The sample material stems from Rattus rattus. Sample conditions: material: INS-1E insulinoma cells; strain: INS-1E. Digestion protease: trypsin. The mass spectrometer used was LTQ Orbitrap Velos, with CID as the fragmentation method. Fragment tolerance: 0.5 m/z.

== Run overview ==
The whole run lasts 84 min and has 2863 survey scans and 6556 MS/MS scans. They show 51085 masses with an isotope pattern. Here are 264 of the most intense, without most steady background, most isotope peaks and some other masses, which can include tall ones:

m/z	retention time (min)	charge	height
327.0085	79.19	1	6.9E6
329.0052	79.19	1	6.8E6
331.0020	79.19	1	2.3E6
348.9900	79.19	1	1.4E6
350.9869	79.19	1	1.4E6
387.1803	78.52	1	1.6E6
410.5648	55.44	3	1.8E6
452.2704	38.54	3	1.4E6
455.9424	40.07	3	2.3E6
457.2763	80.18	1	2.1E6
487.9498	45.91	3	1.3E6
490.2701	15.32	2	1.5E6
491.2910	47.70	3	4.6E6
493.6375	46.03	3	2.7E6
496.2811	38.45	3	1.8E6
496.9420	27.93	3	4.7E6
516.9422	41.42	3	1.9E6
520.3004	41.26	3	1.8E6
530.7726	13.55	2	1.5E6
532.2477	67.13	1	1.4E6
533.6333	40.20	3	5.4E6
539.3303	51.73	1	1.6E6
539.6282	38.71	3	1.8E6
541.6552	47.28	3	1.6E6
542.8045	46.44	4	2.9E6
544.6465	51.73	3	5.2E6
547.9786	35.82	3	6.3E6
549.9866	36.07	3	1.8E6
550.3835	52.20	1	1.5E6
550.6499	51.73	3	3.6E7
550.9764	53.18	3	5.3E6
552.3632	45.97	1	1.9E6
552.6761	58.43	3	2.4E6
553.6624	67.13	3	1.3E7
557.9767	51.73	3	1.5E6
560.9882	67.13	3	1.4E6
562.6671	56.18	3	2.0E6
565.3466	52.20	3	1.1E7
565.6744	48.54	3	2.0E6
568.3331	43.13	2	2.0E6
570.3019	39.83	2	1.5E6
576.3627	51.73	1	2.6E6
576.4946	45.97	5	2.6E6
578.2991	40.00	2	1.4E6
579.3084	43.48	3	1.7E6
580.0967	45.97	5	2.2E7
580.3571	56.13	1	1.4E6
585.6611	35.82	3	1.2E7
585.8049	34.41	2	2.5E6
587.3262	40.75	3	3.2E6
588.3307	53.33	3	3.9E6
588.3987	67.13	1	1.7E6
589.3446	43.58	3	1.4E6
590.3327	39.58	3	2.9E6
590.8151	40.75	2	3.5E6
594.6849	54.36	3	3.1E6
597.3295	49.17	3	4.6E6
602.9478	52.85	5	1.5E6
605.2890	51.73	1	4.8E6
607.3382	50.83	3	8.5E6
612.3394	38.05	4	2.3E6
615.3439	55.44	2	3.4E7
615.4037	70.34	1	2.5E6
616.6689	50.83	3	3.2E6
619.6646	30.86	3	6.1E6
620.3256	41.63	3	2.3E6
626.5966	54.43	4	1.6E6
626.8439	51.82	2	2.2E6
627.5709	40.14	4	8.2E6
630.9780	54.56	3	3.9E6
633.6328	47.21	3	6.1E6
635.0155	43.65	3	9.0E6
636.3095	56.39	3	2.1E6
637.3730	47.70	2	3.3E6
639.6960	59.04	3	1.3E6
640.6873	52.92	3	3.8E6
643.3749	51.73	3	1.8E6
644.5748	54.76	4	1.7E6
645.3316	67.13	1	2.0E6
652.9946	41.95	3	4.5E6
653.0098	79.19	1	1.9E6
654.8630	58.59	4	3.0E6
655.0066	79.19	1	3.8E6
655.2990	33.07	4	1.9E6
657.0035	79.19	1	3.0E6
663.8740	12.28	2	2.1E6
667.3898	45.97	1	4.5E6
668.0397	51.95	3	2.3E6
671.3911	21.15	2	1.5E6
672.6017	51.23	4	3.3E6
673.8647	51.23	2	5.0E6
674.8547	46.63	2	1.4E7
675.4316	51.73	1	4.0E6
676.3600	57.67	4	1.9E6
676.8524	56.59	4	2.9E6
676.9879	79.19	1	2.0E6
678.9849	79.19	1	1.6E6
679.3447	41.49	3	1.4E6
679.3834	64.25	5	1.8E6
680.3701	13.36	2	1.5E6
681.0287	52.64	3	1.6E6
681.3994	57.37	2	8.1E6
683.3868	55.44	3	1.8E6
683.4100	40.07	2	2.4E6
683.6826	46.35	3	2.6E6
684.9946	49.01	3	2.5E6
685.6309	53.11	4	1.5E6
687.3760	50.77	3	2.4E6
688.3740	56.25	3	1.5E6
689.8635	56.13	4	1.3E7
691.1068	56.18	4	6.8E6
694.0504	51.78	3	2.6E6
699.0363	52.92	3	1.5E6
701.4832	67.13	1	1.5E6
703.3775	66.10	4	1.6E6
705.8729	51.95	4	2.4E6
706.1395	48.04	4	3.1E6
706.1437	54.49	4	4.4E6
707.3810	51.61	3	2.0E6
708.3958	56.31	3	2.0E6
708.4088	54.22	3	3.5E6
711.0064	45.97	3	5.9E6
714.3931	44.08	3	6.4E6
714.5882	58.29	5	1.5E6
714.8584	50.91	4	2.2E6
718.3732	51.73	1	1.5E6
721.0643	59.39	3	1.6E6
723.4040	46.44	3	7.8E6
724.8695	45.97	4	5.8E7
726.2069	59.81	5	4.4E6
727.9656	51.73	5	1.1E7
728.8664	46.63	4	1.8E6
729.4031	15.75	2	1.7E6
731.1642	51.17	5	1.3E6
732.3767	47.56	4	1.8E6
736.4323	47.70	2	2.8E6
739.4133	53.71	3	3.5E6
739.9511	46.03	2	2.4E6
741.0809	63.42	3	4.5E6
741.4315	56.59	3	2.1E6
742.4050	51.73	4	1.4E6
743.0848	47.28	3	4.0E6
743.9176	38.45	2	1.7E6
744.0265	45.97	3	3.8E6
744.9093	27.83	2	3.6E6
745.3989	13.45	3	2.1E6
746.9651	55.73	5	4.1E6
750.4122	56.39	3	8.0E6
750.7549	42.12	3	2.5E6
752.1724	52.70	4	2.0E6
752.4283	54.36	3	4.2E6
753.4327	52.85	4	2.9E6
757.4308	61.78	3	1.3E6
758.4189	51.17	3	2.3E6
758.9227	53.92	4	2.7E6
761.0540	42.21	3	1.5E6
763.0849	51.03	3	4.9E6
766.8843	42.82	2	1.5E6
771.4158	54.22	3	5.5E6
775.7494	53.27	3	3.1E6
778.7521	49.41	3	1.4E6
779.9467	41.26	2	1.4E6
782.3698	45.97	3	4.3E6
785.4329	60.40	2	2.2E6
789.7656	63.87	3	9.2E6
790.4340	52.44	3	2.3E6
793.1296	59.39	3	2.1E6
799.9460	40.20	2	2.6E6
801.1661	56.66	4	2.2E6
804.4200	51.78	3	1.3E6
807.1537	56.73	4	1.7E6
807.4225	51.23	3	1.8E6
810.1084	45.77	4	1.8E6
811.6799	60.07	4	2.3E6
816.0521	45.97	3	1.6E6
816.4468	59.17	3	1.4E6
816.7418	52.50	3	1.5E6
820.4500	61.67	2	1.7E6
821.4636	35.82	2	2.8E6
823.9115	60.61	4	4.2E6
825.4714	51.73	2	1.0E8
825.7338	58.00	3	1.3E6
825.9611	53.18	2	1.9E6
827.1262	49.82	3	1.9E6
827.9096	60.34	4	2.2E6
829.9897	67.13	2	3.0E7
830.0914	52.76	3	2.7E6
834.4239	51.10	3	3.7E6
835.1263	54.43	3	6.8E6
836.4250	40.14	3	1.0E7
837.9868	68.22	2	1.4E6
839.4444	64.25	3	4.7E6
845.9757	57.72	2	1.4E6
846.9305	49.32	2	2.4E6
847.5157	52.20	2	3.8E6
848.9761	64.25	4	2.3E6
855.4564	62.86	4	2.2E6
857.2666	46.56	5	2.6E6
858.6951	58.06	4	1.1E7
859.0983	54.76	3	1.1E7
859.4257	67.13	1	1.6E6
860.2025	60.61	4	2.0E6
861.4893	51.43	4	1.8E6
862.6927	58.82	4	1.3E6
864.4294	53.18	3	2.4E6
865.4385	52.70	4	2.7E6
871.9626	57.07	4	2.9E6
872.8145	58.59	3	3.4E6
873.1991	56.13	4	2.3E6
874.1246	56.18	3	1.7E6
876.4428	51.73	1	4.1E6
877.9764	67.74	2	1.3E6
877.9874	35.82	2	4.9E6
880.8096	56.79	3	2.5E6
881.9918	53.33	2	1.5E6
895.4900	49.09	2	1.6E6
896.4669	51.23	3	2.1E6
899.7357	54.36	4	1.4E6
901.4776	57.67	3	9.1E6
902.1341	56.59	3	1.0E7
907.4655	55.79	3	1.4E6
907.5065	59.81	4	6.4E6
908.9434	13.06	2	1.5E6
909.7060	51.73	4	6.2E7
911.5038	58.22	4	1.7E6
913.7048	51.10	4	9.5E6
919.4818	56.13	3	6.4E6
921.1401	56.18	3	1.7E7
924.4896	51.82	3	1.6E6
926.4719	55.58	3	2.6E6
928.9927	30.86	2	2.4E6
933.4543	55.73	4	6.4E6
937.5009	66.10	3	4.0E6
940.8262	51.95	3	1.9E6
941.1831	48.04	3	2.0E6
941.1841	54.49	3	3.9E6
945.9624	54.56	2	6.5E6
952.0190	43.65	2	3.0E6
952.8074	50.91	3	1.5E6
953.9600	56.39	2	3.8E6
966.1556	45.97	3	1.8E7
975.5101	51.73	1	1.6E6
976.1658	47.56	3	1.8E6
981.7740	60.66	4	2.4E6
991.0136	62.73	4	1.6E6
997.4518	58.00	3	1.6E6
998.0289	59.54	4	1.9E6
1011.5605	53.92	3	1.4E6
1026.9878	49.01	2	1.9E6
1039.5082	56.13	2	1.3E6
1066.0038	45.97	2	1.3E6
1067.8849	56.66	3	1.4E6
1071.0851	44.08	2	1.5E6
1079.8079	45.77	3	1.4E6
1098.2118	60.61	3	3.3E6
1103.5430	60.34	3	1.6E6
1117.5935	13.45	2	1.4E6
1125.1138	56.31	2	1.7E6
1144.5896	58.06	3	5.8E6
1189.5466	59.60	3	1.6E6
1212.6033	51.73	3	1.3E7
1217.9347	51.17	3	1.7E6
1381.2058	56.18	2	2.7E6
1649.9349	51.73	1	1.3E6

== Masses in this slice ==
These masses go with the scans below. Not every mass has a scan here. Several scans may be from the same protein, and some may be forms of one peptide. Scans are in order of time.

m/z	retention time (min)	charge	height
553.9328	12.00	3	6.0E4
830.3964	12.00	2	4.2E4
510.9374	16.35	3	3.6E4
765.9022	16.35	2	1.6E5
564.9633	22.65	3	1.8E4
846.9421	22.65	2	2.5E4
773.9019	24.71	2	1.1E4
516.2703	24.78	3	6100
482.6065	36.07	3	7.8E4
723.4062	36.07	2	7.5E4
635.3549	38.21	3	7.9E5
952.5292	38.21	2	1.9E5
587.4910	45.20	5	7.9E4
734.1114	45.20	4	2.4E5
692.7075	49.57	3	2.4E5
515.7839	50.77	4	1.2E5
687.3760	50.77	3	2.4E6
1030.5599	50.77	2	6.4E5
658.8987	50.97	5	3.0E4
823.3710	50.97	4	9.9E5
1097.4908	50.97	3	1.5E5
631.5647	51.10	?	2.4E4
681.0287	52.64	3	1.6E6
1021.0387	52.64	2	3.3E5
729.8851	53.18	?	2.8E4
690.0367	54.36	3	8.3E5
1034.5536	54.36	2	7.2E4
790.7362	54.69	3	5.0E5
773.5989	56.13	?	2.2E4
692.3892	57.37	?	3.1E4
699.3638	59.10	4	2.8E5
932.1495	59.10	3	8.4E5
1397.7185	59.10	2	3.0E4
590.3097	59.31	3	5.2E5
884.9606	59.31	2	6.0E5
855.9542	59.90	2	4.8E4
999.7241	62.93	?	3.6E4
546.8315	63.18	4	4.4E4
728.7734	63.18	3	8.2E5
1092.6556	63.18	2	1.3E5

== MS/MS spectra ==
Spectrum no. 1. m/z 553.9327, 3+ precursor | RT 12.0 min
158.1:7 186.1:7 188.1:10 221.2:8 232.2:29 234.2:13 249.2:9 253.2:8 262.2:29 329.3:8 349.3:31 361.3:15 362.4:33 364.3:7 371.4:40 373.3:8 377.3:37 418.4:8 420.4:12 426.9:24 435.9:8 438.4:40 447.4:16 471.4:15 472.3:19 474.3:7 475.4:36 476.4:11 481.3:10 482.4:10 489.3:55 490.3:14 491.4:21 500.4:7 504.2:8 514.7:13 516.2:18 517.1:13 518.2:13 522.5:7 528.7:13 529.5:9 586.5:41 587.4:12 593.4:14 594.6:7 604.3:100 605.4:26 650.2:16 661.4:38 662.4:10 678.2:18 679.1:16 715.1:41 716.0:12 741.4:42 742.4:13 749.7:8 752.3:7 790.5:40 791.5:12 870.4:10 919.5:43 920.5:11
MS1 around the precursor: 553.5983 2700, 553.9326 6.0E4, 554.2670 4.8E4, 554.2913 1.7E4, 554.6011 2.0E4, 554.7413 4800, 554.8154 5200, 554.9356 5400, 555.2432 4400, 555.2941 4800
Suggested sequence: (itraq8)-GIGEEEHDQEGR (very strong)
Interpreted peaks: y5 (604.3), y4 (489.3), b6 (919.5), y6 (741.4), b8++ (586.5), b10++ (715.1), y6++ (371.4), b5 (790.5), b4 (661.4), b2 (475.4), b1 (362.4), y2 (232.2), y5 iso1 (605.4), y8-H2O++ (491.4), y4-NH3 (472.3), y11++ or b9++ (650.2), a2 (447.4), y3 (361.3), y10++ (593.4), y4 iso1 (490.3), y6 iso1 (742.4), b5 iso1 (791.5), b2 iso1 (476.4), b6 iso1 (920.5), y7 (870.4), b4 iso1 (662.4), y7++ (435.9), y8++ (500.4), y1-NH3 (158.1)

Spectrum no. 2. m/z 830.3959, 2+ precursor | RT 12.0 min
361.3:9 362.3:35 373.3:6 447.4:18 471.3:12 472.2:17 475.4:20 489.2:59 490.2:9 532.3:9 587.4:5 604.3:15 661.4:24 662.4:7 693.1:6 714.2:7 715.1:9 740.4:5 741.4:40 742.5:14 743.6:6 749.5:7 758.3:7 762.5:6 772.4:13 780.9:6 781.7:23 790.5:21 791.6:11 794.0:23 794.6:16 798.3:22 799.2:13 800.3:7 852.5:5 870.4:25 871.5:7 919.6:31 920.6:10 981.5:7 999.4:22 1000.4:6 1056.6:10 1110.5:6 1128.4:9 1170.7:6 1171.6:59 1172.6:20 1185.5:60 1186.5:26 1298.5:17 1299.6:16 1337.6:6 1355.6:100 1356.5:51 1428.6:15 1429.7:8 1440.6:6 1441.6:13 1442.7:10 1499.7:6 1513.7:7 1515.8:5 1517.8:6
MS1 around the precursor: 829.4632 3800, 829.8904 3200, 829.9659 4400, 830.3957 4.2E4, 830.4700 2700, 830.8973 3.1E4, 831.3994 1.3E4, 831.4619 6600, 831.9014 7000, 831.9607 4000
Same neutral mass as scan 1, at another charge and at about the same time. Shared peaks include scan 1's b5, b6, b10++, y3, y4, y5, y6 and y7.
Suggested sequence: (itraq8)-GIGEEEHDQEGR (very strong)
Interpreted peaks: y10 (1185.5), b8 (1171.6), y4 (489.2), y6 (741.4), b1 (362.3), b6 (919.6), y10 iso1 (1186.5), y7 (870.4), b4 (661.4), y8 (999.4), b5 (790.5), b2 (475.4), b8 iso1 (1172.6), a2 (447.4), y11 (1298.5), y4-NH3 (472.2), y5 (604.3), b10 (1428.6), y6 iso1 (742.5), b5-H2O (772.4), y4-H2O (471.3), b5 iso1 (791.6), b7 (1056.6), b6 iso1 (920.6), y9 (1128.4), b3 (532.3), y4 iso1 (490.2), b10++ (715.1), y3 (361.3), b10 iso1 (1429.7), b4 iso1 (662.4), y7 iso1 (871.5), y8-H2O (981.5), a5 (762.5), y8 iso1 (1000.4), y9-H2O (1110.5), y7-H2O (852.5), y5-NH3 (587.4)

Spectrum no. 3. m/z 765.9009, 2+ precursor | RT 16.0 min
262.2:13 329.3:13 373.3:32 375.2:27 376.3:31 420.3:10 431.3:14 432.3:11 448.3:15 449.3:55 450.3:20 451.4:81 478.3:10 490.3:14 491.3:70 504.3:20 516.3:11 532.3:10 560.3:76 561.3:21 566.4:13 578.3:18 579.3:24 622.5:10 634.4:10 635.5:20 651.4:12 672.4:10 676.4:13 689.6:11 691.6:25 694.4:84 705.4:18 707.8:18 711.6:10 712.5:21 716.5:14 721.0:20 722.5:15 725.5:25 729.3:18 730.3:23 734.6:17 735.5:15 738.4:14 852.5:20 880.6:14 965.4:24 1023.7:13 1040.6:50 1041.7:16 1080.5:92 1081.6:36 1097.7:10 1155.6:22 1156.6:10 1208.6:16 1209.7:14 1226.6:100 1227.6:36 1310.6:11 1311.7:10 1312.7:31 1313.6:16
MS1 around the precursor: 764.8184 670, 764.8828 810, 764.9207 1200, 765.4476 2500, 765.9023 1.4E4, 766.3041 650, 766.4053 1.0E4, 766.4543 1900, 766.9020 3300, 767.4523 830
Suggested sequence: (itraq8)-ADC(cam)SNIDK(itraq8) (very strong)
Interpreted peaks: b7 (1080.5), y1 (451.4), b2 (491.3), y6 (1040.6), b7 iso1 (1081.6), b1 (376.3), b6 (965.4), y7 (1155.6), b5 (852.5), y7++ (578.3), y6 iso1 (1041.7), y5 (880.6), b4 (738.4), y2 (566.4), b3 (651.4), y7 iso1 (1156.6)

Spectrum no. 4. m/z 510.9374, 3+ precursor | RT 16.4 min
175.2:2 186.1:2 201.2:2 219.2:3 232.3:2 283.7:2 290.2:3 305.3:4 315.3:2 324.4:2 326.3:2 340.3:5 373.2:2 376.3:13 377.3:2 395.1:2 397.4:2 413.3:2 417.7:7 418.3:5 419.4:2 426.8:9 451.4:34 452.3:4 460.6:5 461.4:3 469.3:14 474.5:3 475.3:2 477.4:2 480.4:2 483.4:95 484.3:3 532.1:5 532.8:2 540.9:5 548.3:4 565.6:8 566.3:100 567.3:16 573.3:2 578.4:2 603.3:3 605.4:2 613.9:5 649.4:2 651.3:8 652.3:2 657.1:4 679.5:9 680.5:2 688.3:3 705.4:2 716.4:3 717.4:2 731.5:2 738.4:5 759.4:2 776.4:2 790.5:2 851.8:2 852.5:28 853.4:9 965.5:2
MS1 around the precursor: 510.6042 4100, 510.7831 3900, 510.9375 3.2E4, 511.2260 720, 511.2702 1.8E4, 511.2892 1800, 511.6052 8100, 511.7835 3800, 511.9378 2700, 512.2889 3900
The same neutral mass as scan 3, in a different charge state and at about the same time. The peaks in common include scan 3's b1, b3, b4, b5, b6, y1 and y2.
Suggested sequence: (itraq8)-ADC(cam)SNIDK(itraq8) (very strong)
Interpreted peaks: y2 (566.3), b6++ (483.4), y1 (451.4), b5 (852.5), y2 iso1 (567.3), b1 (376.3), y3 (679.5), b5++ (426.8), b5 iso1 (853.4), b3 (651.3), b5-H2O++ (417.7), y3++ (340.3), b7++ (540.9), b4 (738.4), y2-H2O (548.3), y1 iso1 (452.3), y2++ (283.7), b1 iso1 (377.3), b3 iso1 (652.3), b6 (965.5), y3 iso1 (680.5)

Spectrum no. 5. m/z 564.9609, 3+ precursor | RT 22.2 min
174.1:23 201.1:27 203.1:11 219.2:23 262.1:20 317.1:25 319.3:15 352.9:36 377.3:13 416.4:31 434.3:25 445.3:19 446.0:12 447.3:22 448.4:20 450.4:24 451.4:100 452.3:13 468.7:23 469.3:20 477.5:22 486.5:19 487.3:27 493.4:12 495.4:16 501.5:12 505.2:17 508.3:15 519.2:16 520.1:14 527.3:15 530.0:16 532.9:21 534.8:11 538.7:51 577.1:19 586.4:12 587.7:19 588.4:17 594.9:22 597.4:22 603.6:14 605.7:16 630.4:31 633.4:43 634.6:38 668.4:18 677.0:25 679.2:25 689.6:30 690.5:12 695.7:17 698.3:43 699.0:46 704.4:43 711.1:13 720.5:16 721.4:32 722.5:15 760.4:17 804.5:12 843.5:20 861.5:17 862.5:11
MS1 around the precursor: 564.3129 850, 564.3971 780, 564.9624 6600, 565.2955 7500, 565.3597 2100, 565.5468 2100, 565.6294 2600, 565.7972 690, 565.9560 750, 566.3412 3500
Suggested sequence: (itraq8)-EQAAQGDTTALQR (strong)
Interpreted peaks: b3 (633.4), b4 (704.4), b4++ (352.9), y3 (416.4), y12++ (630.4), y4 (487.3), b1 (434.3), y4-H2O (469.3), b6++ (445.3), y8 (861.5), y5 (588.4), y9++ (495.4), y7 or a5 (804.5), y8 iso1 (862.5)

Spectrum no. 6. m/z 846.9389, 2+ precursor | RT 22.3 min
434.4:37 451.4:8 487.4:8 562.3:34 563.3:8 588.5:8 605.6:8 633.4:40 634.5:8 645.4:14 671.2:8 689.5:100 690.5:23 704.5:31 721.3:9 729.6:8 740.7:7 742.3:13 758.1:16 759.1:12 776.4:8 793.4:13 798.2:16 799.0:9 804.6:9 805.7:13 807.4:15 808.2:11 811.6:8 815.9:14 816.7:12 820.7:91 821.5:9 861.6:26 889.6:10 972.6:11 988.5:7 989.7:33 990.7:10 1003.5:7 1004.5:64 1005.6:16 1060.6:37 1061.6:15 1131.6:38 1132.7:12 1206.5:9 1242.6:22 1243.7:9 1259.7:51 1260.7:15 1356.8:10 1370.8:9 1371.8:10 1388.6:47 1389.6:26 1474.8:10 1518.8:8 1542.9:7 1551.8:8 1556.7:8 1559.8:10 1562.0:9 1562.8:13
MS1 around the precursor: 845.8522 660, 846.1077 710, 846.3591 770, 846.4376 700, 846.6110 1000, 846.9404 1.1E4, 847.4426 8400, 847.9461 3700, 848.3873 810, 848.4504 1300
The same neutral mass as scan 5, in a different charge state and at about the same time. Recurring here: scan 5's b1, b3, b4, y4, y5 and y8.
Suggested sequence: (itraq8)-EQAAQGDTTALQR (very strong)
Interpreted peaks: y6 (689.5), b7 (1004.5), y12 (1259.7), b3 (633.4), y11 (1131.6), b1 (434.4), y10 (1060.6), b2 (562.3), y9 (989.7), b4 (704.5), y8 (861.6), y6 iso1 (690.5), b7 iso1 (1005.6), y10 iso1 (1061.6), y11 iso1 (1132.7), b6 (889.6), y9 iso1 (990.7), y7 or a5 (804.6), b9 (1206.5), b2 iso1 (563.3), y4 (487.4), b12 (1518.8), b3 iso1 (634.5), y5 (588.5)

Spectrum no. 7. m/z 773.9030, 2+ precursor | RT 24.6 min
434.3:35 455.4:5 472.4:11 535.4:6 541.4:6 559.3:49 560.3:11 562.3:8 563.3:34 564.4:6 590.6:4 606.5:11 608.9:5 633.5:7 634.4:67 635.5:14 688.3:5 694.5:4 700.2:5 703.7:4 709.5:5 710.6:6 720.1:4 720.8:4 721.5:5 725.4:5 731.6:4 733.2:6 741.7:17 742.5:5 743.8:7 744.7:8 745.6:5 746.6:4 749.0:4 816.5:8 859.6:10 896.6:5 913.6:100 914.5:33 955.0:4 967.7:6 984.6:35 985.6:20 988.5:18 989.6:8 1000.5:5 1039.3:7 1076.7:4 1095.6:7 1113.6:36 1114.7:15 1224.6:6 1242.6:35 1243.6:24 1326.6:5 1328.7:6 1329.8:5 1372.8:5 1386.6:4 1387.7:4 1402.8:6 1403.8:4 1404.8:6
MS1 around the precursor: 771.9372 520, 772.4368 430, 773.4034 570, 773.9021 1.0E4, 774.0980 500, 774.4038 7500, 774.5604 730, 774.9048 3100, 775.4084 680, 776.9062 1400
Suggested sequence: (itraq8)-EEAPGAESPSLR (very strong)
Interpreted peaks: y9 (913.6), b3 (634.4), y5 (559.3), y11 (1113.6), b1 (434.3), y10 (984.6), b2 (563.3), y9 iso1 (914.5), y10 iso1 (985.6), b7 (988.5), y11 iso1 (1114.7), b3 iso1 (635.5), y4 (472.4), y5 iso1 (560.3), a3 (606.5), b6 (859.6), y8 (816.5), b7 iso1 (989.6), y11-H2O (1095.6), b2 iso1 (564.4), a2 (535.4), y5-H2O (541.4), b11 (1372.8), y9-NH3 (896.6), b4 (731.6)

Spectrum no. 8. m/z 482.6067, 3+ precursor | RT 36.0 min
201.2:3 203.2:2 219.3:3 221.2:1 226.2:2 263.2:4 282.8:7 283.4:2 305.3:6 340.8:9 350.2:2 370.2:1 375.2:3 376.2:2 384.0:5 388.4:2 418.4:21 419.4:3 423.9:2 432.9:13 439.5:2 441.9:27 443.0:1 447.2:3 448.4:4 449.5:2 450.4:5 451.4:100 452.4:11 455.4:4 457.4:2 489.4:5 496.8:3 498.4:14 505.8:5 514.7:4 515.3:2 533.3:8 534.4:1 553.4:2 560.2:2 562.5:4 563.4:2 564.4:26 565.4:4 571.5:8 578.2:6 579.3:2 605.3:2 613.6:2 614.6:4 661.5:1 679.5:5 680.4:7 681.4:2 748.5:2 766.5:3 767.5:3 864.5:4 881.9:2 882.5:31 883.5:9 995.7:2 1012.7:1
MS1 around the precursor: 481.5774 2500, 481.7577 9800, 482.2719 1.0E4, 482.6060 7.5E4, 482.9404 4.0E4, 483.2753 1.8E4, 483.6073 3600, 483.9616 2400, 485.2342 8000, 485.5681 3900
Suggested sequence: (itraq8)-LDM(ox)SDLK(itraq8) (very strong)
Interpreted peaks: y1 (451.4), b5 (882.5), b5++ (441.9), y2 (564.4), b1 (418.4), b6++ (498.4), b5-H2O++ (432.9), y1 iso1 (452.4), b5 iso1 (883.5), b2 (533.3), b3 (680.4), y2++ (282.8), y3 (679.5), y6-H2O++ (505.8), b6-H2O++ (489.4), y2 iso1 (565.4), b5-H2O (864.5), y4 (766.5), b1 iso1 (419.4), y5++ (457.4), b3 iso1 (681.4), b2 iso1 (534.4)

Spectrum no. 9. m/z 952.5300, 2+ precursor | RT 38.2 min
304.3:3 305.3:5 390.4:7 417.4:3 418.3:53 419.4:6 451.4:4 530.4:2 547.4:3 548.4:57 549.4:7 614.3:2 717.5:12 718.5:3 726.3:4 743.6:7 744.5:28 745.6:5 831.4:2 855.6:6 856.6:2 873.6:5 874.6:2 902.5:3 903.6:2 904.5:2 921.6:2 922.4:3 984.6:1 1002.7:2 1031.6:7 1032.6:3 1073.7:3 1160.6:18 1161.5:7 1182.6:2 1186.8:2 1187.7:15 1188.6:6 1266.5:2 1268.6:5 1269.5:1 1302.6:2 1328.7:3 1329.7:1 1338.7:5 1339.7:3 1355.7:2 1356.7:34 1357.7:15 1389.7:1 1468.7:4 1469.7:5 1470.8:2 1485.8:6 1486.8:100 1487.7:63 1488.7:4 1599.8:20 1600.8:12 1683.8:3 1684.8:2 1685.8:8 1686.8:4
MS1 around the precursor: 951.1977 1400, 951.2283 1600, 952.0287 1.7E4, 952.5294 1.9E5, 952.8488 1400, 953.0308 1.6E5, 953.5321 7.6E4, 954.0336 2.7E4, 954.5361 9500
Suggested sequence: (itraq8)-IPSDNAEEPVPK(itraq8) (very strong)
Interpreted peaks: y11 (1486.8), y11 iso1 (1487.7), y2 (548.4), b1 (418.3), b10 (1356.7), y4 (744.5), b8 (1160.6), b10 iso1 (1357.7), y8 (1187.7), b4 (717.5), a1 (390.4), b7 (1031.6), y2 iso1 (549.4), b8 iso1 (1161.5), y5-H2O (855.6), y8 iso1 (1188.6), b1 iso1 (419.4), y4 iso1 (745.6), y11-NH3 (1469.7), b10-H2O (1338.7), y5 (873.6), y11-H2O (1468.7), y1 (451.4), b7 iso1 (1032.6), b6 (902.5), a10 (1328.7), b4 iso1 (718.5), y7 (1073.7), y2-H2O (530.4), b5 (831.4), y6 (1002.7), y11-NH3 iso1 (1470.8), b6 iso1 (903.6), y6-H2O (984.6), y10 (1389.7)

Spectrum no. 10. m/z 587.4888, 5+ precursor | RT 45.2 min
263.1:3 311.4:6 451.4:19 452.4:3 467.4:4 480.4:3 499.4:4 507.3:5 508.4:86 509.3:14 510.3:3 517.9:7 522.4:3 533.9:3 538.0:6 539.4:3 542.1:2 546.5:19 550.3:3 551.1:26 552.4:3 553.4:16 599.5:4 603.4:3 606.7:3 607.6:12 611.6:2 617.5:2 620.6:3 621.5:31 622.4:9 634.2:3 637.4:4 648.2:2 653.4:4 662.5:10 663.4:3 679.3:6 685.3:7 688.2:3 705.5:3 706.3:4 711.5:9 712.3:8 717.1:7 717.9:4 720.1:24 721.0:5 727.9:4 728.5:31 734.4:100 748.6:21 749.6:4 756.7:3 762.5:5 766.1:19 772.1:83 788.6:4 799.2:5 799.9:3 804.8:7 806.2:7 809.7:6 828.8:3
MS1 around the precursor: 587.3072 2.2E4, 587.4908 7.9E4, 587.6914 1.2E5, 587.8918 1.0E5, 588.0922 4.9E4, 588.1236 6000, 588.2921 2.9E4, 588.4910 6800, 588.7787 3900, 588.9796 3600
Suggested sequence: (itraq8)-SGEHDFGAAFDGDGDRNM(ox)ILGK(itraq8) (very strong)
Interpreted peaks: y4 or b18+++ (734.4), y2 (508.4), b19+++ (772.1), y3 (621.5), b11++ or y10++ (720.1), y11++ or b12++ (748.6), y1 (451.4), b8++ (553.4), y2 iso1 (509.3), b10++ or y9++ (662.5), y3 iso1 (622.4), a3 (550.3), y1 iso1 (452.4)

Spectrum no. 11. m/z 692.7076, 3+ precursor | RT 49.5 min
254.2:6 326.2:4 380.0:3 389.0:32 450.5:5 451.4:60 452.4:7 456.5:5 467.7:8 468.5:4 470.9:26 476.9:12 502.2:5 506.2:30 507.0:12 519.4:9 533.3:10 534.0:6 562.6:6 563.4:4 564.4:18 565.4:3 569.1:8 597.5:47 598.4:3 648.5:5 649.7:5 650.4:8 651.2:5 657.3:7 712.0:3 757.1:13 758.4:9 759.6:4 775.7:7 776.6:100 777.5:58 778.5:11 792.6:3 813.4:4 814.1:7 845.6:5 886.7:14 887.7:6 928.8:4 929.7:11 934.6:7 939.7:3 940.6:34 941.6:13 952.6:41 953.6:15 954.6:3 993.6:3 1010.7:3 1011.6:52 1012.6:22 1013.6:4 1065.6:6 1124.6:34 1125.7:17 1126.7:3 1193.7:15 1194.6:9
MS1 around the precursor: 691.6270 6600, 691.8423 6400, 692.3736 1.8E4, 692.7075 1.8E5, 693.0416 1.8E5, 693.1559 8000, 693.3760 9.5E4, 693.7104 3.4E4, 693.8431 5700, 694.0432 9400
Suggested sequence: (itraq8)-TIEEYAIC(cam)P(ox)DLK(itraq8) (moderate)
Interpreted peaks: y1 (451.4), b6 (1011.6), y5 (952.6), b7 (1124.6), b5 (940.6), b6++ (506.2), b5++ (470.9), b6 iso1 (1012.6), y2 (564.4), b7 iso1 (1125.7), y5 iso1 (953.6), b10++ (757.1), b5 iso1 (941.6), y5++ (476.9), y6++ (533.3), b2 (519.4), y7++ (569.1), y8++ (650.4), y1 iso1 (452.4), y5-H2O (934.6), y6 (1065.6), b3 (648.5), y2 iso1 (565.4), b6-H2O (993.6), y4 (792.6)

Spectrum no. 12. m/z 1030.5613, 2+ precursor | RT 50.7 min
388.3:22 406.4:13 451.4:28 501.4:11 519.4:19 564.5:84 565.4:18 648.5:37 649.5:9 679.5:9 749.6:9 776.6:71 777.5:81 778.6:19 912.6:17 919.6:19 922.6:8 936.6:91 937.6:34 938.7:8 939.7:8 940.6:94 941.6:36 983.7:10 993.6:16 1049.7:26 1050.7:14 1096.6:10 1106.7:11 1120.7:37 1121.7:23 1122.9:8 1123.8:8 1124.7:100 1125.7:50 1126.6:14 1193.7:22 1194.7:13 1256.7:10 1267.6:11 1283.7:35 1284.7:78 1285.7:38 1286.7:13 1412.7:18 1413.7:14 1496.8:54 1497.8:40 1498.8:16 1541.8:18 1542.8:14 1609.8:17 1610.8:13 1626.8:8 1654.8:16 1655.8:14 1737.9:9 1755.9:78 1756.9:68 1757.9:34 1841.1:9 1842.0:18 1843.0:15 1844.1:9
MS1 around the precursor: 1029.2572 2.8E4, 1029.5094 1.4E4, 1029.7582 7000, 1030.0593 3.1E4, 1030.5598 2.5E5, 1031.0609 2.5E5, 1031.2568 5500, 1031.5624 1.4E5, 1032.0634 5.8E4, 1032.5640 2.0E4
Suggested sequence: (itraq8)-TIEEYAIC(cam)PDLK(itraq8) (very strong)
Interpreted peaks: b7 (1124.7), b5 (940.6), y5 (936.6), y2 (564.5), b4 (777.5), b8 (1284.7), y4 (776.6), b10 (1496.8), b7 iso1 (1125.7), b10 iso1 (1497.8), b8 iso1 (1285.7), b3 (648.5), y7 (1120.7), b5 iso1 (941.6), y8 (1283.7), y5 iso1 (937.6), y1 (451.4), y6 (1049.7), y7 iso1 (1121.7), y5-NH3 (919.6), b4 iso1 (778.6), b2 (519.4), y10 (1541.8), y2 iso1 (565.4), y9 (1412.7), b11 (1609.8), a5 (912.6), b6-H2O (993.6), y6 iso1 (1050.7), y9 iso1 (1413.7), y10 iso1 (1542.8), b1 (406.4), b11 iso1 (1610.8), b2-H2O (501.4), b7-H2O (1106.7), a6 (983.7), a8 (1256.7), b3 iso1 (649.5), a4 (749.6), y3 (679.5), b5-H2O (922.6)

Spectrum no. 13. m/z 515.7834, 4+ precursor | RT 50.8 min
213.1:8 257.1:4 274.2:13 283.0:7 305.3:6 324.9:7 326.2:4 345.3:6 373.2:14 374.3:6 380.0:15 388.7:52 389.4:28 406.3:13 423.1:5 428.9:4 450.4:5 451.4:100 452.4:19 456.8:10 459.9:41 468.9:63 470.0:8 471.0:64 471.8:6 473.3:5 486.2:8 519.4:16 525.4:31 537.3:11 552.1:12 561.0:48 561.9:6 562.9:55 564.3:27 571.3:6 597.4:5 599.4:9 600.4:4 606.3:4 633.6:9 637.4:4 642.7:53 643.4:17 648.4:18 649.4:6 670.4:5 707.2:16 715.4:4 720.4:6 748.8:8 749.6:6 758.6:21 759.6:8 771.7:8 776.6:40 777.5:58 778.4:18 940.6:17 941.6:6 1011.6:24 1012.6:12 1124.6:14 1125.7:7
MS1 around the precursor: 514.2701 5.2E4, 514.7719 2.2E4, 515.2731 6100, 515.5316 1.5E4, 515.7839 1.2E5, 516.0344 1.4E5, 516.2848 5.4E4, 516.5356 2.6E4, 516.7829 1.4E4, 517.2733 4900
The same neutral mass as scan 12, in a different charge state and at about the same time. The peaks in common include scan 12's b1, b2, b3, b4, b5, b7, y1 and y4.
Suggested sequence: (itraq8)-TIEEYAIC(cam)PDLK(itraq8) (very strong)
Interpreted peaks: y1 (451.4), b5++ (471.0), y5++ (468.9), b4 (777.5), b7++ (562.9), y8++ (642.7), y7++ (561.0), y4 (776.6), y6++ (525.4), b6 (1011.6), y4-H2O (758.6), y1 iso1 (452.4), b3 (648.4), b4 iso1 (778.4), b5 (940.6), y9++ (707.2), b2 (519.4), b7 (1124.6), b1 (406.3), b6 iso1 (1012.6), y7-H2O++ (552.1), y8-H2O++ (633.6), b10++ (748.8), y4-H2O iso1 (759.6), y10++ (771.7), b7 iso1 (1125.7), b3 iso1 (649.4), b5 iso1 (941.6)

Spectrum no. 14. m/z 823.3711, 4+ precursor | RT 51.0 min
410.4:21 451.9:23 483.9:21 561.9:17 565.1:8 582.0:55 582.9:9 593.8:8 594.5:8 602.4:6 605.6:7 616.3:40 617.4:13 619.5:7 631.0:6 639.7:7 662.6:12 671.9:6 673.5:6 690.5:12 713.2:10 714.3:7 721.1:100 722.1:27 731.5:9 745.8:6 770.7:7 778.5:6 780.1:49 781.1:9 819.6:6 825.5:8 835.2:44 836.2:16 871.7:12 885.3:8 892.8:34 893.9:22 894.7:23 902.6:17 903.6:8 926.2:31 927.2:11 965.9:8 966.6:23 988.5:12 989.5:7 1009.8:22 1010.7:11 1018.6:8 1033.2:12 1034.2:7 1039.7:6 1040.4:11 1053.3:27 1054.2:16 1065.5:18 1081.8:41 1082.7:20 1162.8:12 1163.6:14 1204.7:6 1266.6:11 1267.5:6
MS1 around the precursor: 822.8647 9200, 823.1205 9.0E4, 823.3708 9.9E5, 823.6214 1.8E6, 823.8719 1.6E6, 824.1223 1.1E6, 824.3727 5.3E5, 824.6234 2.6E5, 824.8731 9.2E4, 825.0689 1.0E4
Suggested sequence: (itraq8)-RSAAEM(ox)YGSSFDLDYDFQRDYYDR (very strong)
Interpreted peaks: y8++ (582.0), y12++ (835.2), y17++ (1081.8), y4 (616.3), y13++ or b20+++ (892.8), b14++ (926.2), y16++ (1053.3), b6 (966.6), y15++ (1009.8), b6++ (483.9), b5++ (410.4), y4 iso1 (617.4), b4 (690.5), y5 (731.5), b8++ (593.8), y14++ (965.9), b3 (619.5), b5 (819.6), y11++ (778.5), b3-NH3 (602.4)

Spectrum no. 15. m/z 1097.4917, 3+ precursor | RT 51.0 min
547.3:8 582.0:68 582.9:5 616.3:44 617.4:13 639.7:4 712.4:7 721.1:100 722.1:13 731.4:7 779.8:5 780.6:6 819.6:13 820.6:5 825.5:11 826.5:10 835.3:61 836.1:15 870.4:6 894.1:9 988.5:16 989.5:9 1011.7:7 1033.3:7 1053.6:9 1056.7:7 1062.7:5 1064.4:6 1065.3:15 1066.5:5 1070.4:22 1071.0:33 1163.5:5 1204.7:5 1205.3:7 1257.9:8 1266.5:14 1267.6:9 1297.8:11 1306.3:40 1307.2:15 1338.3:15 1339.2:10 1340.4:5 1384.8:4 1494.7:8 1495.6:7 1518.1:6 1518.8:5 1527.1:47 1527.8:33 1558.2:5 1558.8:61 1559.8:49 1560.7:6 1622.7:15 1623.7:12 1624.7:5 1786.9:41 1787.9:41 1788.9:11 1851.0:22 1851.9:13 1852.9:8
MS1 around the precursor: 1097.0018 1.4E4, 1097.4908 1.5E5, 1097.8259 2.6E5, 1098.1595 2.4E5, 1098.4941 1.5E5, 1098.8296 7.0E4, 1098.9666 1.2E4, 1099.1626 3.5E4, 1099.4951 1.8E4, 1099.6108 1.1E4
The same neutral mass as scan 14, at another charge and at about the same time. The peaks in common include scan 14's b5, y4, y5, y8++ and y12++.
Suggested sequence: (itraq8)-RSAAEM(ox)YGSSFDLDYDFQRDYYDR (strong)
Interpreted peaks: y10++ (721.1), y8++ (582.0), b23++ (1558.8), y12++ (835.3), y4 (616.3), b14 (1851.0), b12 (1622.7), b20++ (1338.3), b16++ (1065.3), b5 (819.6), y4 iso1 (617.4), b14 iso1 (1851.9), b12 iso1 (1623.7), y5 (731.4), y6-NH3 (870.4), b5 iso1 (820.6), y9++ (639.7)

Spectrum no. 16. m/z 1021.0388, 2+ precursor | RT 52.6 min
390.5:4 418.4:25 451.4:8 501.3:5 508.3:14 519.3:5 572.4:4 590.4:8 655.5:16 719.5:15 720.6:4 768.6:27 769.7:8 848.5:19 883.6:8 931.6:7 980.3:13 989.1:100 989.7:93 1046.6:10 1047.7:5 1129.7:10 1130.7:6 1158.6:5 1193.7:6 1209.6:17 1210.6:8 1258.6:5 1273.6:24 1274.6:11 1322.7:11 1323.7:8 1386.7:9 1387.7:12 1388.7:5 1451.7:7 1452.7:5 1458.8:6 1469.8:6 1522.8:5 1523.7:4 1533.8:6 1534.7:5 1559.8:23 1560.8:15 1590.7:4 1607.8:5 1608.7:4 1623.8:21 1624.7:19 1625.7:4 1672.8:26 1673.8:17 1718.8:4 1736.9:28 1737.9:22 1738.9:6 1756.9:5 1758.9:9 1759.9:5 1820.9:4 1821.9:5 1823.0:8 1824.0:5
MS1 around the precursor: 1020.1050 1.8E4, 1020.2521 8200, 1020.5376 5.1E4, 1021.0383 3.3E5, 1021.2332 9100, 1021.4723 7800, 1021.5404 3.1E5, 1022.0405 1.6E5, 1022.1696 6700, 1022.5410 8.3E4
Suggested sequence: (itraq8)-ITAEEM(ox)YDIFGK(itraq8) (very strong)
Interpreted peaks: y4 (768.6), b1 (418.4), b8 (1273.6), y11 (1623.8), y11 iso1 (1624.7), b5 (848.5), y3 (655.5), b4 (719.5), y2 (508.3), y8 (1322.7), b8 iso1 (1274.6), y6 (1046.6), b9 (1386.7), y5 (883.6), y1 (451.4), y4 iso1 (769.7), y8 iso1 (1323.7), b3 (590.4), y9 (1451.7), y7 (1193.7), b10 (1533.8), b7 (1158.6), y10 (1522.8), b2-H2O (501.3), b10 iso1 (1534.7), b2 (519.3), y6 iso1 (1047.7), y9 iso1 (1452.7), a1 (390.5), b11 (1590.7), b4 iso1 (720.6), b3-H2O (572.4), y10 iso1 (1523.7)

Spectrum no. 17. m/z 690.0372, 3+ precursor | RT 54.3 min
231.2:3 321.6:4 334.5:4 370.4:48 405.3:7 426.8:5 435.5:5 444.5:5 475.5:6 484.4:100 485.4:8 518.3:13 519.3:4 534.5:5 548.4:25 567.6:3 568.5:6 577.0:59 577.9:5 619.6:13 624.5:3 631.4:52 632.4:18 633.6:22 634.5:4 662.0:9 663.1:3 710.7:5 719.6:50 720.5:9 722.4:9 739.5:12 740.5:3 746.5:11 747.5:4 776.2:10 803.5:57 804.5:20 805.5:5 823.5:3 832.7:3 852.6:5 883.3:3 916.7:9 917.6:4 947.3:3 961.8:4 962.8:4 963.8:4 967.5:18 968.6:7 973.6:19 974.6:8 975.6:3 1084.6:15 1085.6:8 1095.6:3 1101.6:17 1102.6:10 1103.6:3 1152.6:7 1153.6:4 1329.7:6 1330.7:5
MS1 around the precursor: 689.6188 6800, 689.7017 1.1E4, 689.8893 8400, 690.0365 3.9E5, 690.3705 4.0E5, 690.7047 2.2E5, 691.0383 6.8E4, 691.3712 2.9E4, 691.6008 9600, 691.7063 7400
Suggested sequence: (itraq8)-RYDLDQGLGDLLTER (very strong)
Interpreted peaks: b5++ (484.4), b7++ (577.0), y7 (803.5), y5 (631.4), b10++ (719.6), b3++ (370.4), b6++ (548.4), b8++ (633.6), y9 (973.6), b5 (967.5), y5 iso1 (632.4), y10 (1101.6), y10-NH3 (1084.6), y4 (518.3), b3 (739.5), y6 (746.5), y10 iso1 (1102.6), b11++ (776.2), b9++ (662.0), y8 (916.7), b3-NH3 (722.4), y9 iso1 (974.6), y10-NH3 iso1 (1085.6), b5 iso1 (968.6), b7 (1152.6), y3 (405.3), y12 (1329.7), y12 iso1 (1330.7), b4 (852.6), y6 iso1 (747.5), y8 iso1 (917.6), b7 iso1 (1153.6), y4 iso1 (519.3), b12++ (832.7), b12-H2O++ (823.5), b6 (1095.6), b2 (624.5), b13++ (883.3), b3 iso1 (740.5)

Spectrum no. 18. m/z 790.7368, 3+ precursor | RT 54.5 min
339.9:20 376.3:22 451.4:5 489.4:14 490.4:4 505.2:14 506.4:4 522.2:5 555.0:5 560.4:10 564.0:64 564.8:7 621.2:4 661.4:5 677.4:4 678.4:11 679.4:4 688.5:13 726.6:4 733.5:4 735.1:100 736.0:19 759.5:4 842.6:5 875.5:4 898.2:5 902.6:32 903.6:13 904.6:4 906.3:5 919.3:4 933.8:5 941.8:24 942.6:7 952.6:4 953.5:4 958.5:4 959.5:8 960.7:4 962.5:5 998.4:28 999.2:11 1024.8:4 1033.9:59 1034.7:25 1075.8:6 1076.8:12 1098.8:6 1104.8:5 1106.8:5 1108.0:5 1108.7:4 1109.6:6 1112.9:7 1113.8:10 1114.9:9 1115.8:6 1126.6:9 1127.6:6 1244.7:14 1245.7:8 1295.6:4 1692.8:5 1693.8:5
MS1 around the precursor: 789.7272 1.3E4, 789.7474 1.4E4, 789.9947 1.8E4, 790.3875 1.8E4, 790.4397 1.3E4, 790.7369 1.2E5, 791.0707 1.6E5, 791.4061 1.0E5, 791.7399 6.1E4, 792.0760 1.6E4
Suggested sequence: (itraq8)-ALAQVDGVADFSVDRW(diox)ER (strong)
Interpreted peaks: y12++ (735.1), y8++ (564.0), b16++ (1033.9), b6 (902.6), y17++ (998.4), y16++ (941.8), b1 (376.3), y4++ (339.9), b2 (489.4), b10 (1244.7), y3-NH3 (505.2), b4 (688.5), b6 iso1 (903.6), y4 (678.4), b3 (560.4), y8 (1126.6), b7 (959.5), b10 iso1 (1245.7), b17++ (1098.8), y8-NH3 (1109.6), y8 iso1 (1127.6), b14 iso1 (1693.8), y7-NH3 (962.5), b14 (1692.8), y3 (522.2), y4-NH3 (661.4), a5 (759.5), b2 iso1 (490.4), y10-NH3 (1295.6), y3-NH3 iso1 (506.4), y6-NH3 (875.5), b7 iso1 (960.7), y4 iso1 (679.4), y9++ (621.2)

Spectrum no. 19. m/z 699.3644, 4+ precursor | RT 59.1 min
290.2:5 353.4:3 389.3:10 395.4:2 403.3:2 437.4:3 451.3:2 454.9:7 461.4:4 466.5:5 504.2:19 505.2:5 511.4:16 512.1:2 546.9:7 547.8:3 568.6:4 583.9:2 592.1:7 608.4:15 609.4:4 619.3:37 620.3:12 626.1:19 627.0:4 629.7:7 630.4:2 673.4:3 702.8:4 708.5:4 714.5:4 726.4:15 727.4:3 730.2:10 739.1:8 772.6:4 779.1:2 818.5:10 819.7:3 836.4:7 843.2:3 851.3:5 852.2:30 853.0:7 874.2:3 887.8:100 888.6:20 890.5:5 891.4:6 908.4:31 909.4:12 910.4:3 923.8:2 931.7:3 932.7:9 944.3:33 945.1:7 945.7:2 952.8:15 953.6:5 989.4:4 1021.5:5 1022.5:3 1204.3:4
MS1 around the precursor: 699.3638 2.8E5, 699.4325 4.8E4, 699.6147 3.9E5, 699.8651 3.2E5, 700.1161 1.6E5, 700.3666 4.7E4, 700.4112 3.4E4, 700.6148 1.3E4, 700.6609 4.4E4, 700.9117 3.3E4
Suggested sequence: (itraq8)-GVFPLLYREPPEAIW(diox)ADDVDR (strong)
Interpreted peaks: b13++ (887.8), y5 (619.3), b14++ (944.3), y7 (908.4), b12++ (852.2), b8++ (626.1), y4 (504.2), y8++ (511.4), b3 (608.4), y7 iso1 (909.4), y5 iso1 (620.3), b5 (818.5), y3 (389.3), y15++ (932.7), b10++ (739.1), y7-NH3 (891.4), y7-H2O (890.5), y2 (290.2), y8 (1021.5), y4 iso1 (505.2), b2 (461.4), b3 iso1 (609.4), y12++ (708.5), b6 (931.7), b5 iso1 (819.7), y8 iso1 (1022.5)

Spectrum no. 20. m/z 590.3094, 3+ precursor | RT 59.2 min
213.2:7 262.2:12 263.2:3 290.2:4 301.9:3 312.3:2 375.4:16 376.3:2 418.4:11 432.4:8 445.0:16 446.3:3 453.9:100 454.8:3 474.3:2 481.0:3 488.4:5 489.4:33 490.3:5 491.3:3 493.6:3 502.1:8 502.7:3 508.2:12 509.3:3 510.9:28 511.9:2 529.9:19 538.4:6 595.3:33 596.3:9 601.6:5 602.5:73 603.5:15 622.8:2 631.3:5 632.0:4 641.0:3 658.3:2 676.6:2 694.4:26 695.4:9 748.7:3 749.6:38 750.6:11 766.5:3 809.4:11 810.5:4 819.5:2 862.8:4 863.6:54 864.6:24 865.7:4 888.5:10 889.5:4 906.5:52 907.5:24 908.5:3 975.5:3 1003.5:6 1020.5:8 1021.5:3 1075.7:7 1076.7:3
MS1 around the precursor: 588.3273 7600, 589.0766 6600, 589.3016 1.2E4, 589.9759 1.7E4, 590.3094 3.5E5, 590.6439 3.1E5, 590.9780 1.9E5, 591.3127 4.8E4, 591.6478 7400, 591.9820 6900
Suggested sequence: (ac)-M(ox)EFDLAAALGPGSK(itraq8) (strong)
Interpreted peaks: b8++ (453.9), y5 (749.6), y3 or y10++ (595.3), b9++ (510.9), b5 (694.4), y5++ (375.4), y5 iso1 (750.6), b5 iso1 (695.4), b9 (1020.5), y9 (1075.7), y6 (862.8), b9 iso1 (1021.5), y9 iso1 (1076.7)

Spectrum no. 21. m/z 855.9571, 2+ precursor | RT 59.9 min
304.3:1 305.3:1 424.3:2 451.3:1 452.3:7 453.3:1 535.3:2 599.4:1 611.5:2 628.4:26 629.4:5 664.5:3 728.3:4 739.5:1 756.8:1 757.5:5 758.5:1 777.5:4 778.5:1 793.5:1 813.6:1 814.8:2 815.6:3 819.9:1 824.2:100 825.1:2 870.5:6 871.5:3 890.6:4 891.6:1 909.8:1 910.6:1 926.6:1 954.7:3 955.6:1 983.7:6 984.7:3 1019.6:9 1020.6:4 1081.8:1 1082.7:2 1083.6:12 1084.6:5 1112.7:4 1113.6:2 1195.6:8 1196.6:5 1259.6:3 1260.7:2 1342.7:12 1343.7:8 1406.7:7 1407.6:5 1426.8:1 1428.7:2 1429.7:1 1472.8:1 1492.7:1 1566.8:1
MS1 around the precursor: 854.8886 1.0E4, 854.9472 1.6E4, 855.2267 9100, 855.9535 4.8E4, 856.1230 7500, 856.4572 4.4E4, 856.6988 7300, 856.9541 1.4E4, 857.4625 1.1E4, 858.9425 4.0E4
Suggested sequence: (itraq8)-FM(ox)ELLEPLNER (very strong)
Interpreted peaks: y5 (628.4), b6 (1083.6), b1 (452.3), y7 (870.5), y8 (983.7), y6 (757.5), y5 iso1 (629.4), b6 iso1 (1084.6), b3 (728.3), y9 (1112.7), y8 iso1 (984.7), b5 (954.7), y10 (1259.6), y7 iso1 (871.5), a1 (424.3), y10 iso1 (1260.7), y9 iso1 (1113.6), b2 (599.4), b5 iso1 (955.6), y6 iso1 (758.5), b1 iso1 (453.3)

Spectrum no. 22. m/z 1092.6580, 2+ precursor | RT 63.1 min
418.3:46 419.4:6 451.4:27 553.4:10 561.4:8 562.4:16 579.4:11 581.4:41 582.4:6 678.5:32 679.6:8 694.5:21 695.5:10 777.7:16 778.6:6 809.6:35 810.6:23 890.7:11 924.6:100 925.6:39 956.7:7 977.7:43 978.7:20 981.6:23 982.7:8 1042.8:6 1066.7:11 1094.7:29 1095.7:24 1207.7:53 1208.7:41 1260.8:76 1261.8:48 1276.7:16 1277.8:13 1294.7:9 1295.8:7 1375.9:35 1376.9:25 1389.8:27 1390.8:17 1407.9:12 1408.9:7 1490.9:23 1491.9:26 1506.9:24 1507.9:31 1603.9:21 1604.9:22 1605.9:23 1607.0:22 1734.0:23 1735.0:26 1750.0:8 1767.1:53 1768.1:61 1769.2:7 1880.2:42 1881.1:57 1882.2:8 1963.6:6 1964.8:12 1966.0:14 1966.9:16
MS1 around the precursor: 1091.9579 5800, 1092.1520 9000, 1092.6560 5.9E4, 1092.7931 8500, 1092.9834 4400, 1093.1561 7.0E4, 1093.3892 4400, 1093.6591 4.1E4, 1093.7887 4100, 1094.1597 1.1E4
Suggested sequence: (itraq8)-IYIDDGLISLVVQK(itraq8) (very strong)
Interpreted peaks: b5 (924.6), y9 (1260.8), y13 iso1 (1768.1), b8 (1207.7), y13 (1767.1), y9 iso1 (1261.8), b1 (418.3), y6 (977.7), b8 iso1 (1208.7), b2 (581.4), b5 iso1 (925.6), y10 (1375.9), b4 (809.6), y3 (678.5), b7 (1094.7), b10-H2O (1389.8), y1 (451.4), y11 iso1 (1491.9), b13 iso1 (1735.0), y10 iso1 (1376.9), b11 (1506.9), b7 iso1 (1095.7), y11 (1490.9), b6 (981.6), b4 iso1 (810.6), b13 (1734.0), y12 iso1 (1604.9), y12 (1603.9), b3 (694.5), y6 iso1 (978.7), b10-H2O iso1 (1390.8), y2-NH3 (562.4), b9-H2O (1276.7), y4 (777.7), b9-H2O iso1 (1277.8), b10 (1407.9), y2 (579.4), y5 (890.7), a2 (553.4), b3 iso1 (695.5), b9 (1294.7), y3 iso1 (679.6), y13-NH3 (1750.0), y2-H2O (561.4), b6 iso1 (982.7), b10 iso1 (1408.9), b9 iso1 (1295.8), b2 iso1 (582.4), b1 iso1 (419.4), y4 iso1 (778.6)

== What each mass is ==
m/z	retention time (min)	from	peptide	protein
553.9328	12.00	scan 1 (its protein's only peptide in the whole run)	(itraq8)-GIGEEEHDQEGR	Apex1 (rests on one peptide)
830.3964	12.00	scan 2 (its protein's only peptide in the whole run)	(itraq8)-GIGEEEHDQEGR	Apex1 (rests on one peptide)
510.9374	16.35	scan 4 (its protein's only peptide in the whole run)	(itraq8)-ADC(cam)SNIDK(itraq8)	Mob4 (rests on one peptide)
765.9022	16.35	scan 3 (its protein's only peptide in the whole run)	(itraq8)-ADC(cam)SNIDK(itraq8)	Mob4 (rests on one peptide)
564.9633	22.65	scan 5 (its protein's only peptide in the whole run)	(itraq8)-EQAAQGDTTALQR	Utrn (rests on one peptide)
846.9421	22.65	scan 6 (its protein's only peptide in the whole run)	(itraq8)-EQAAQGDTTALQR	Utrn (rests on one peptide)
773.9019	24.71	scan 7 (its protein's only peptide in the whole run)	(itraq8)-EEAPGAESPSLR	Tmub1 (rests on one peptide)
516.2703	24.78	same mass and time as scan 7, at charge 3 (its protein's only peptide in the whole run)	(itraq8)-EEAPGAESPSLR	Tmub1 (rests on one peptide)
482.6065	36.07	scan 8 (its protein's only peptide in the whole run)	(itraq8)-LDM(ox)SDLK(itraq8)	Scd1 (or a close relative) (rests on one peptide)
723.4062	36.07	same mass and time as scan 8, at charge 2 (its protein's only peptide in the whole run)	(itraq8)-LDM(ox)SDLK(itraq8)	Scd1 (or a close relative) (rests on one peptide)
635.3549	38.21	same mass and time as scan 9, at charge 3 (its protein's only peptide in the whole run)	(itraq8)-IPSDNAEEPVPK(itraq8)	Adnp (rests on one peptide)
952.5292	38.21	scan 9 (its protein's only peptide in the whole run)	(itraq8)-IPSDNAEEPVPK(itraq8)	Adnp (rests on one peptide)
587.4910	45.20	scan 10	(itraq8)-SGEHDFGAAFDGDGDRNM(ox)ILGK(itraq8)	Pgm1
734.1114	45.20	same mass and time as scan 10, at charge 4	(itraq8)-SGEHDFGAAFDGDGDRNM(ox)ILGK(itraq8)	Pgm1
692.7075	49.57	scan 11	(itraq8)-TIEEYAIC(cam)P(ox)DLK(itraq8) (uncertain)	Pgm1, if the peptide is right
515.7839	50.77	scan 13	(itraq8)-TIEEYAIC(cam)PDLK(itraq8)	Pgm1
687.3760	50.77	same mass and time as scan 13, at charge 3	(itraq8)-TIEEYAIC(cam)PDLK(itraq8)	Pgm1
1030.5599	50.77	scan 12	(itraq8)-TIEEYAIC(cam)PDLK(itraq8)	Pgm1
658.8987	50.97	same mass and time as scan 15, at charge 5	(itraq8)-RSAAEM(ox)YGSSFDLDYDFQRDYYDR	Hnrnpc
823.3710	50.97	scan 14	(itraq8)-RSAAEM(ox)YGSSFDLDYDFQRDYYDR	Hnrnpc
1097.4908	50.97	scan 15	(itraq8)-RSAAEM(ox)YGSSFDLDYDFQRDYYDR	Hnrnpc
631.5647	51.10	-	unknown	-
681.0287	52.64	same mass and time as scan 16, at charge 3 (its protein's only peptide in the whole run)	(itraq8)-ITAEEM(ox)YDIFGK(itraq8)	Sf3b6 (rests on one peptide)
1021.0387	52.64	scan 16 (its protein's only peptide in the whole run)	(itraq8)-ITAEEM(ox)YDIFGK(itraq8)	Sf3b6 (rests on one peptide)
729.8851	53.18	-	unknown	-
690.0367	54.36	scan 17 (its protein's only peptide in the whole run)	(itraq8)-RYDLDQGLGDLLTER	Rnf20 (rests on one peptide)
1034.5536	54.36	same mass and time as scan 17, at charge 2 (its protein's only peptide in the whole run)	(itraq8)-RYDLDQGLGDLLTER	Rnf20 (rests on one peptide)
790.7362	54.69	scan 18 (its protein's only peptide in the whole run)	(itraq8)-ALAQVDGVADFSVDRW(diox)ER	Cpox (rests on one peptide)
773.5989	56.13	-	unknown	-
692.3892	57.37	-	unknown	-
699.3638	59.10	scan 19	(itraq8)-GVFPLLYREPPEAIW(diox)ADDVDR	Pklr
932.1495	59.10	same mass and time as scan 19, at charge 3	(itraq8)-GVFPLLYREPPEAIW(diox)ADDVDR	Pklr
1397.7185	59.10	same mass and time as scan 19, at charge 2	(itraq8)-GVFPLLYREPPEAIW(diox)ADDVDR	Pklr
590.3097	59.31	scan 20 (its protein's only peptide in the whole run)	(ac)-M(ox)EFDLAAALGPGSK(itraq8)	C1h19orf33 (rests on one peptide)
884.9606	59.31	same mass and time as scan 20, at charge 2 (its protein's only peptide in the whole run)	(ac)-M(ox)EFDLAAALGPGSK(itraq8)	C1h19orf33 (rests on one peptide)
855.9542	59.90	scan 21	(itraq8)-FM(ox)ELLEPLNER	Sptbn1
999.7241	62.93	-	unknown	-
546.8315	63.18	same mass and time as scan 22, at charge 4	(itraq8)-IYIDDGLISLVVQK(itraq8)	Pklr
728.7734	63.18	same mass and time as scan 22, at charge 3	(itraq8)-IYIDDGLISLVVQK(itraq8)	Pklr
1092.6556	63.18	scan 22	(itraq8)-IYIDDGLISLVVQK(itraq8)	Pklr

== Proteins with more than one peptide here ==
- Scans 10, 12 and 13: 2 peptides of Phosphoglucomutase-1 (Pgm1, P38652, Rattus norvegicus). These scans cover residues 153-164 and 278-299 of its 562 residues. Scan 11 may belong here too.
- Scans 19 and 22: 2 peptides of Pyruvate kinase PKLR (Pklr, P12928, Rattus norvegicus). These scans cover residues 217-230 and 511-531 of its 574 residues.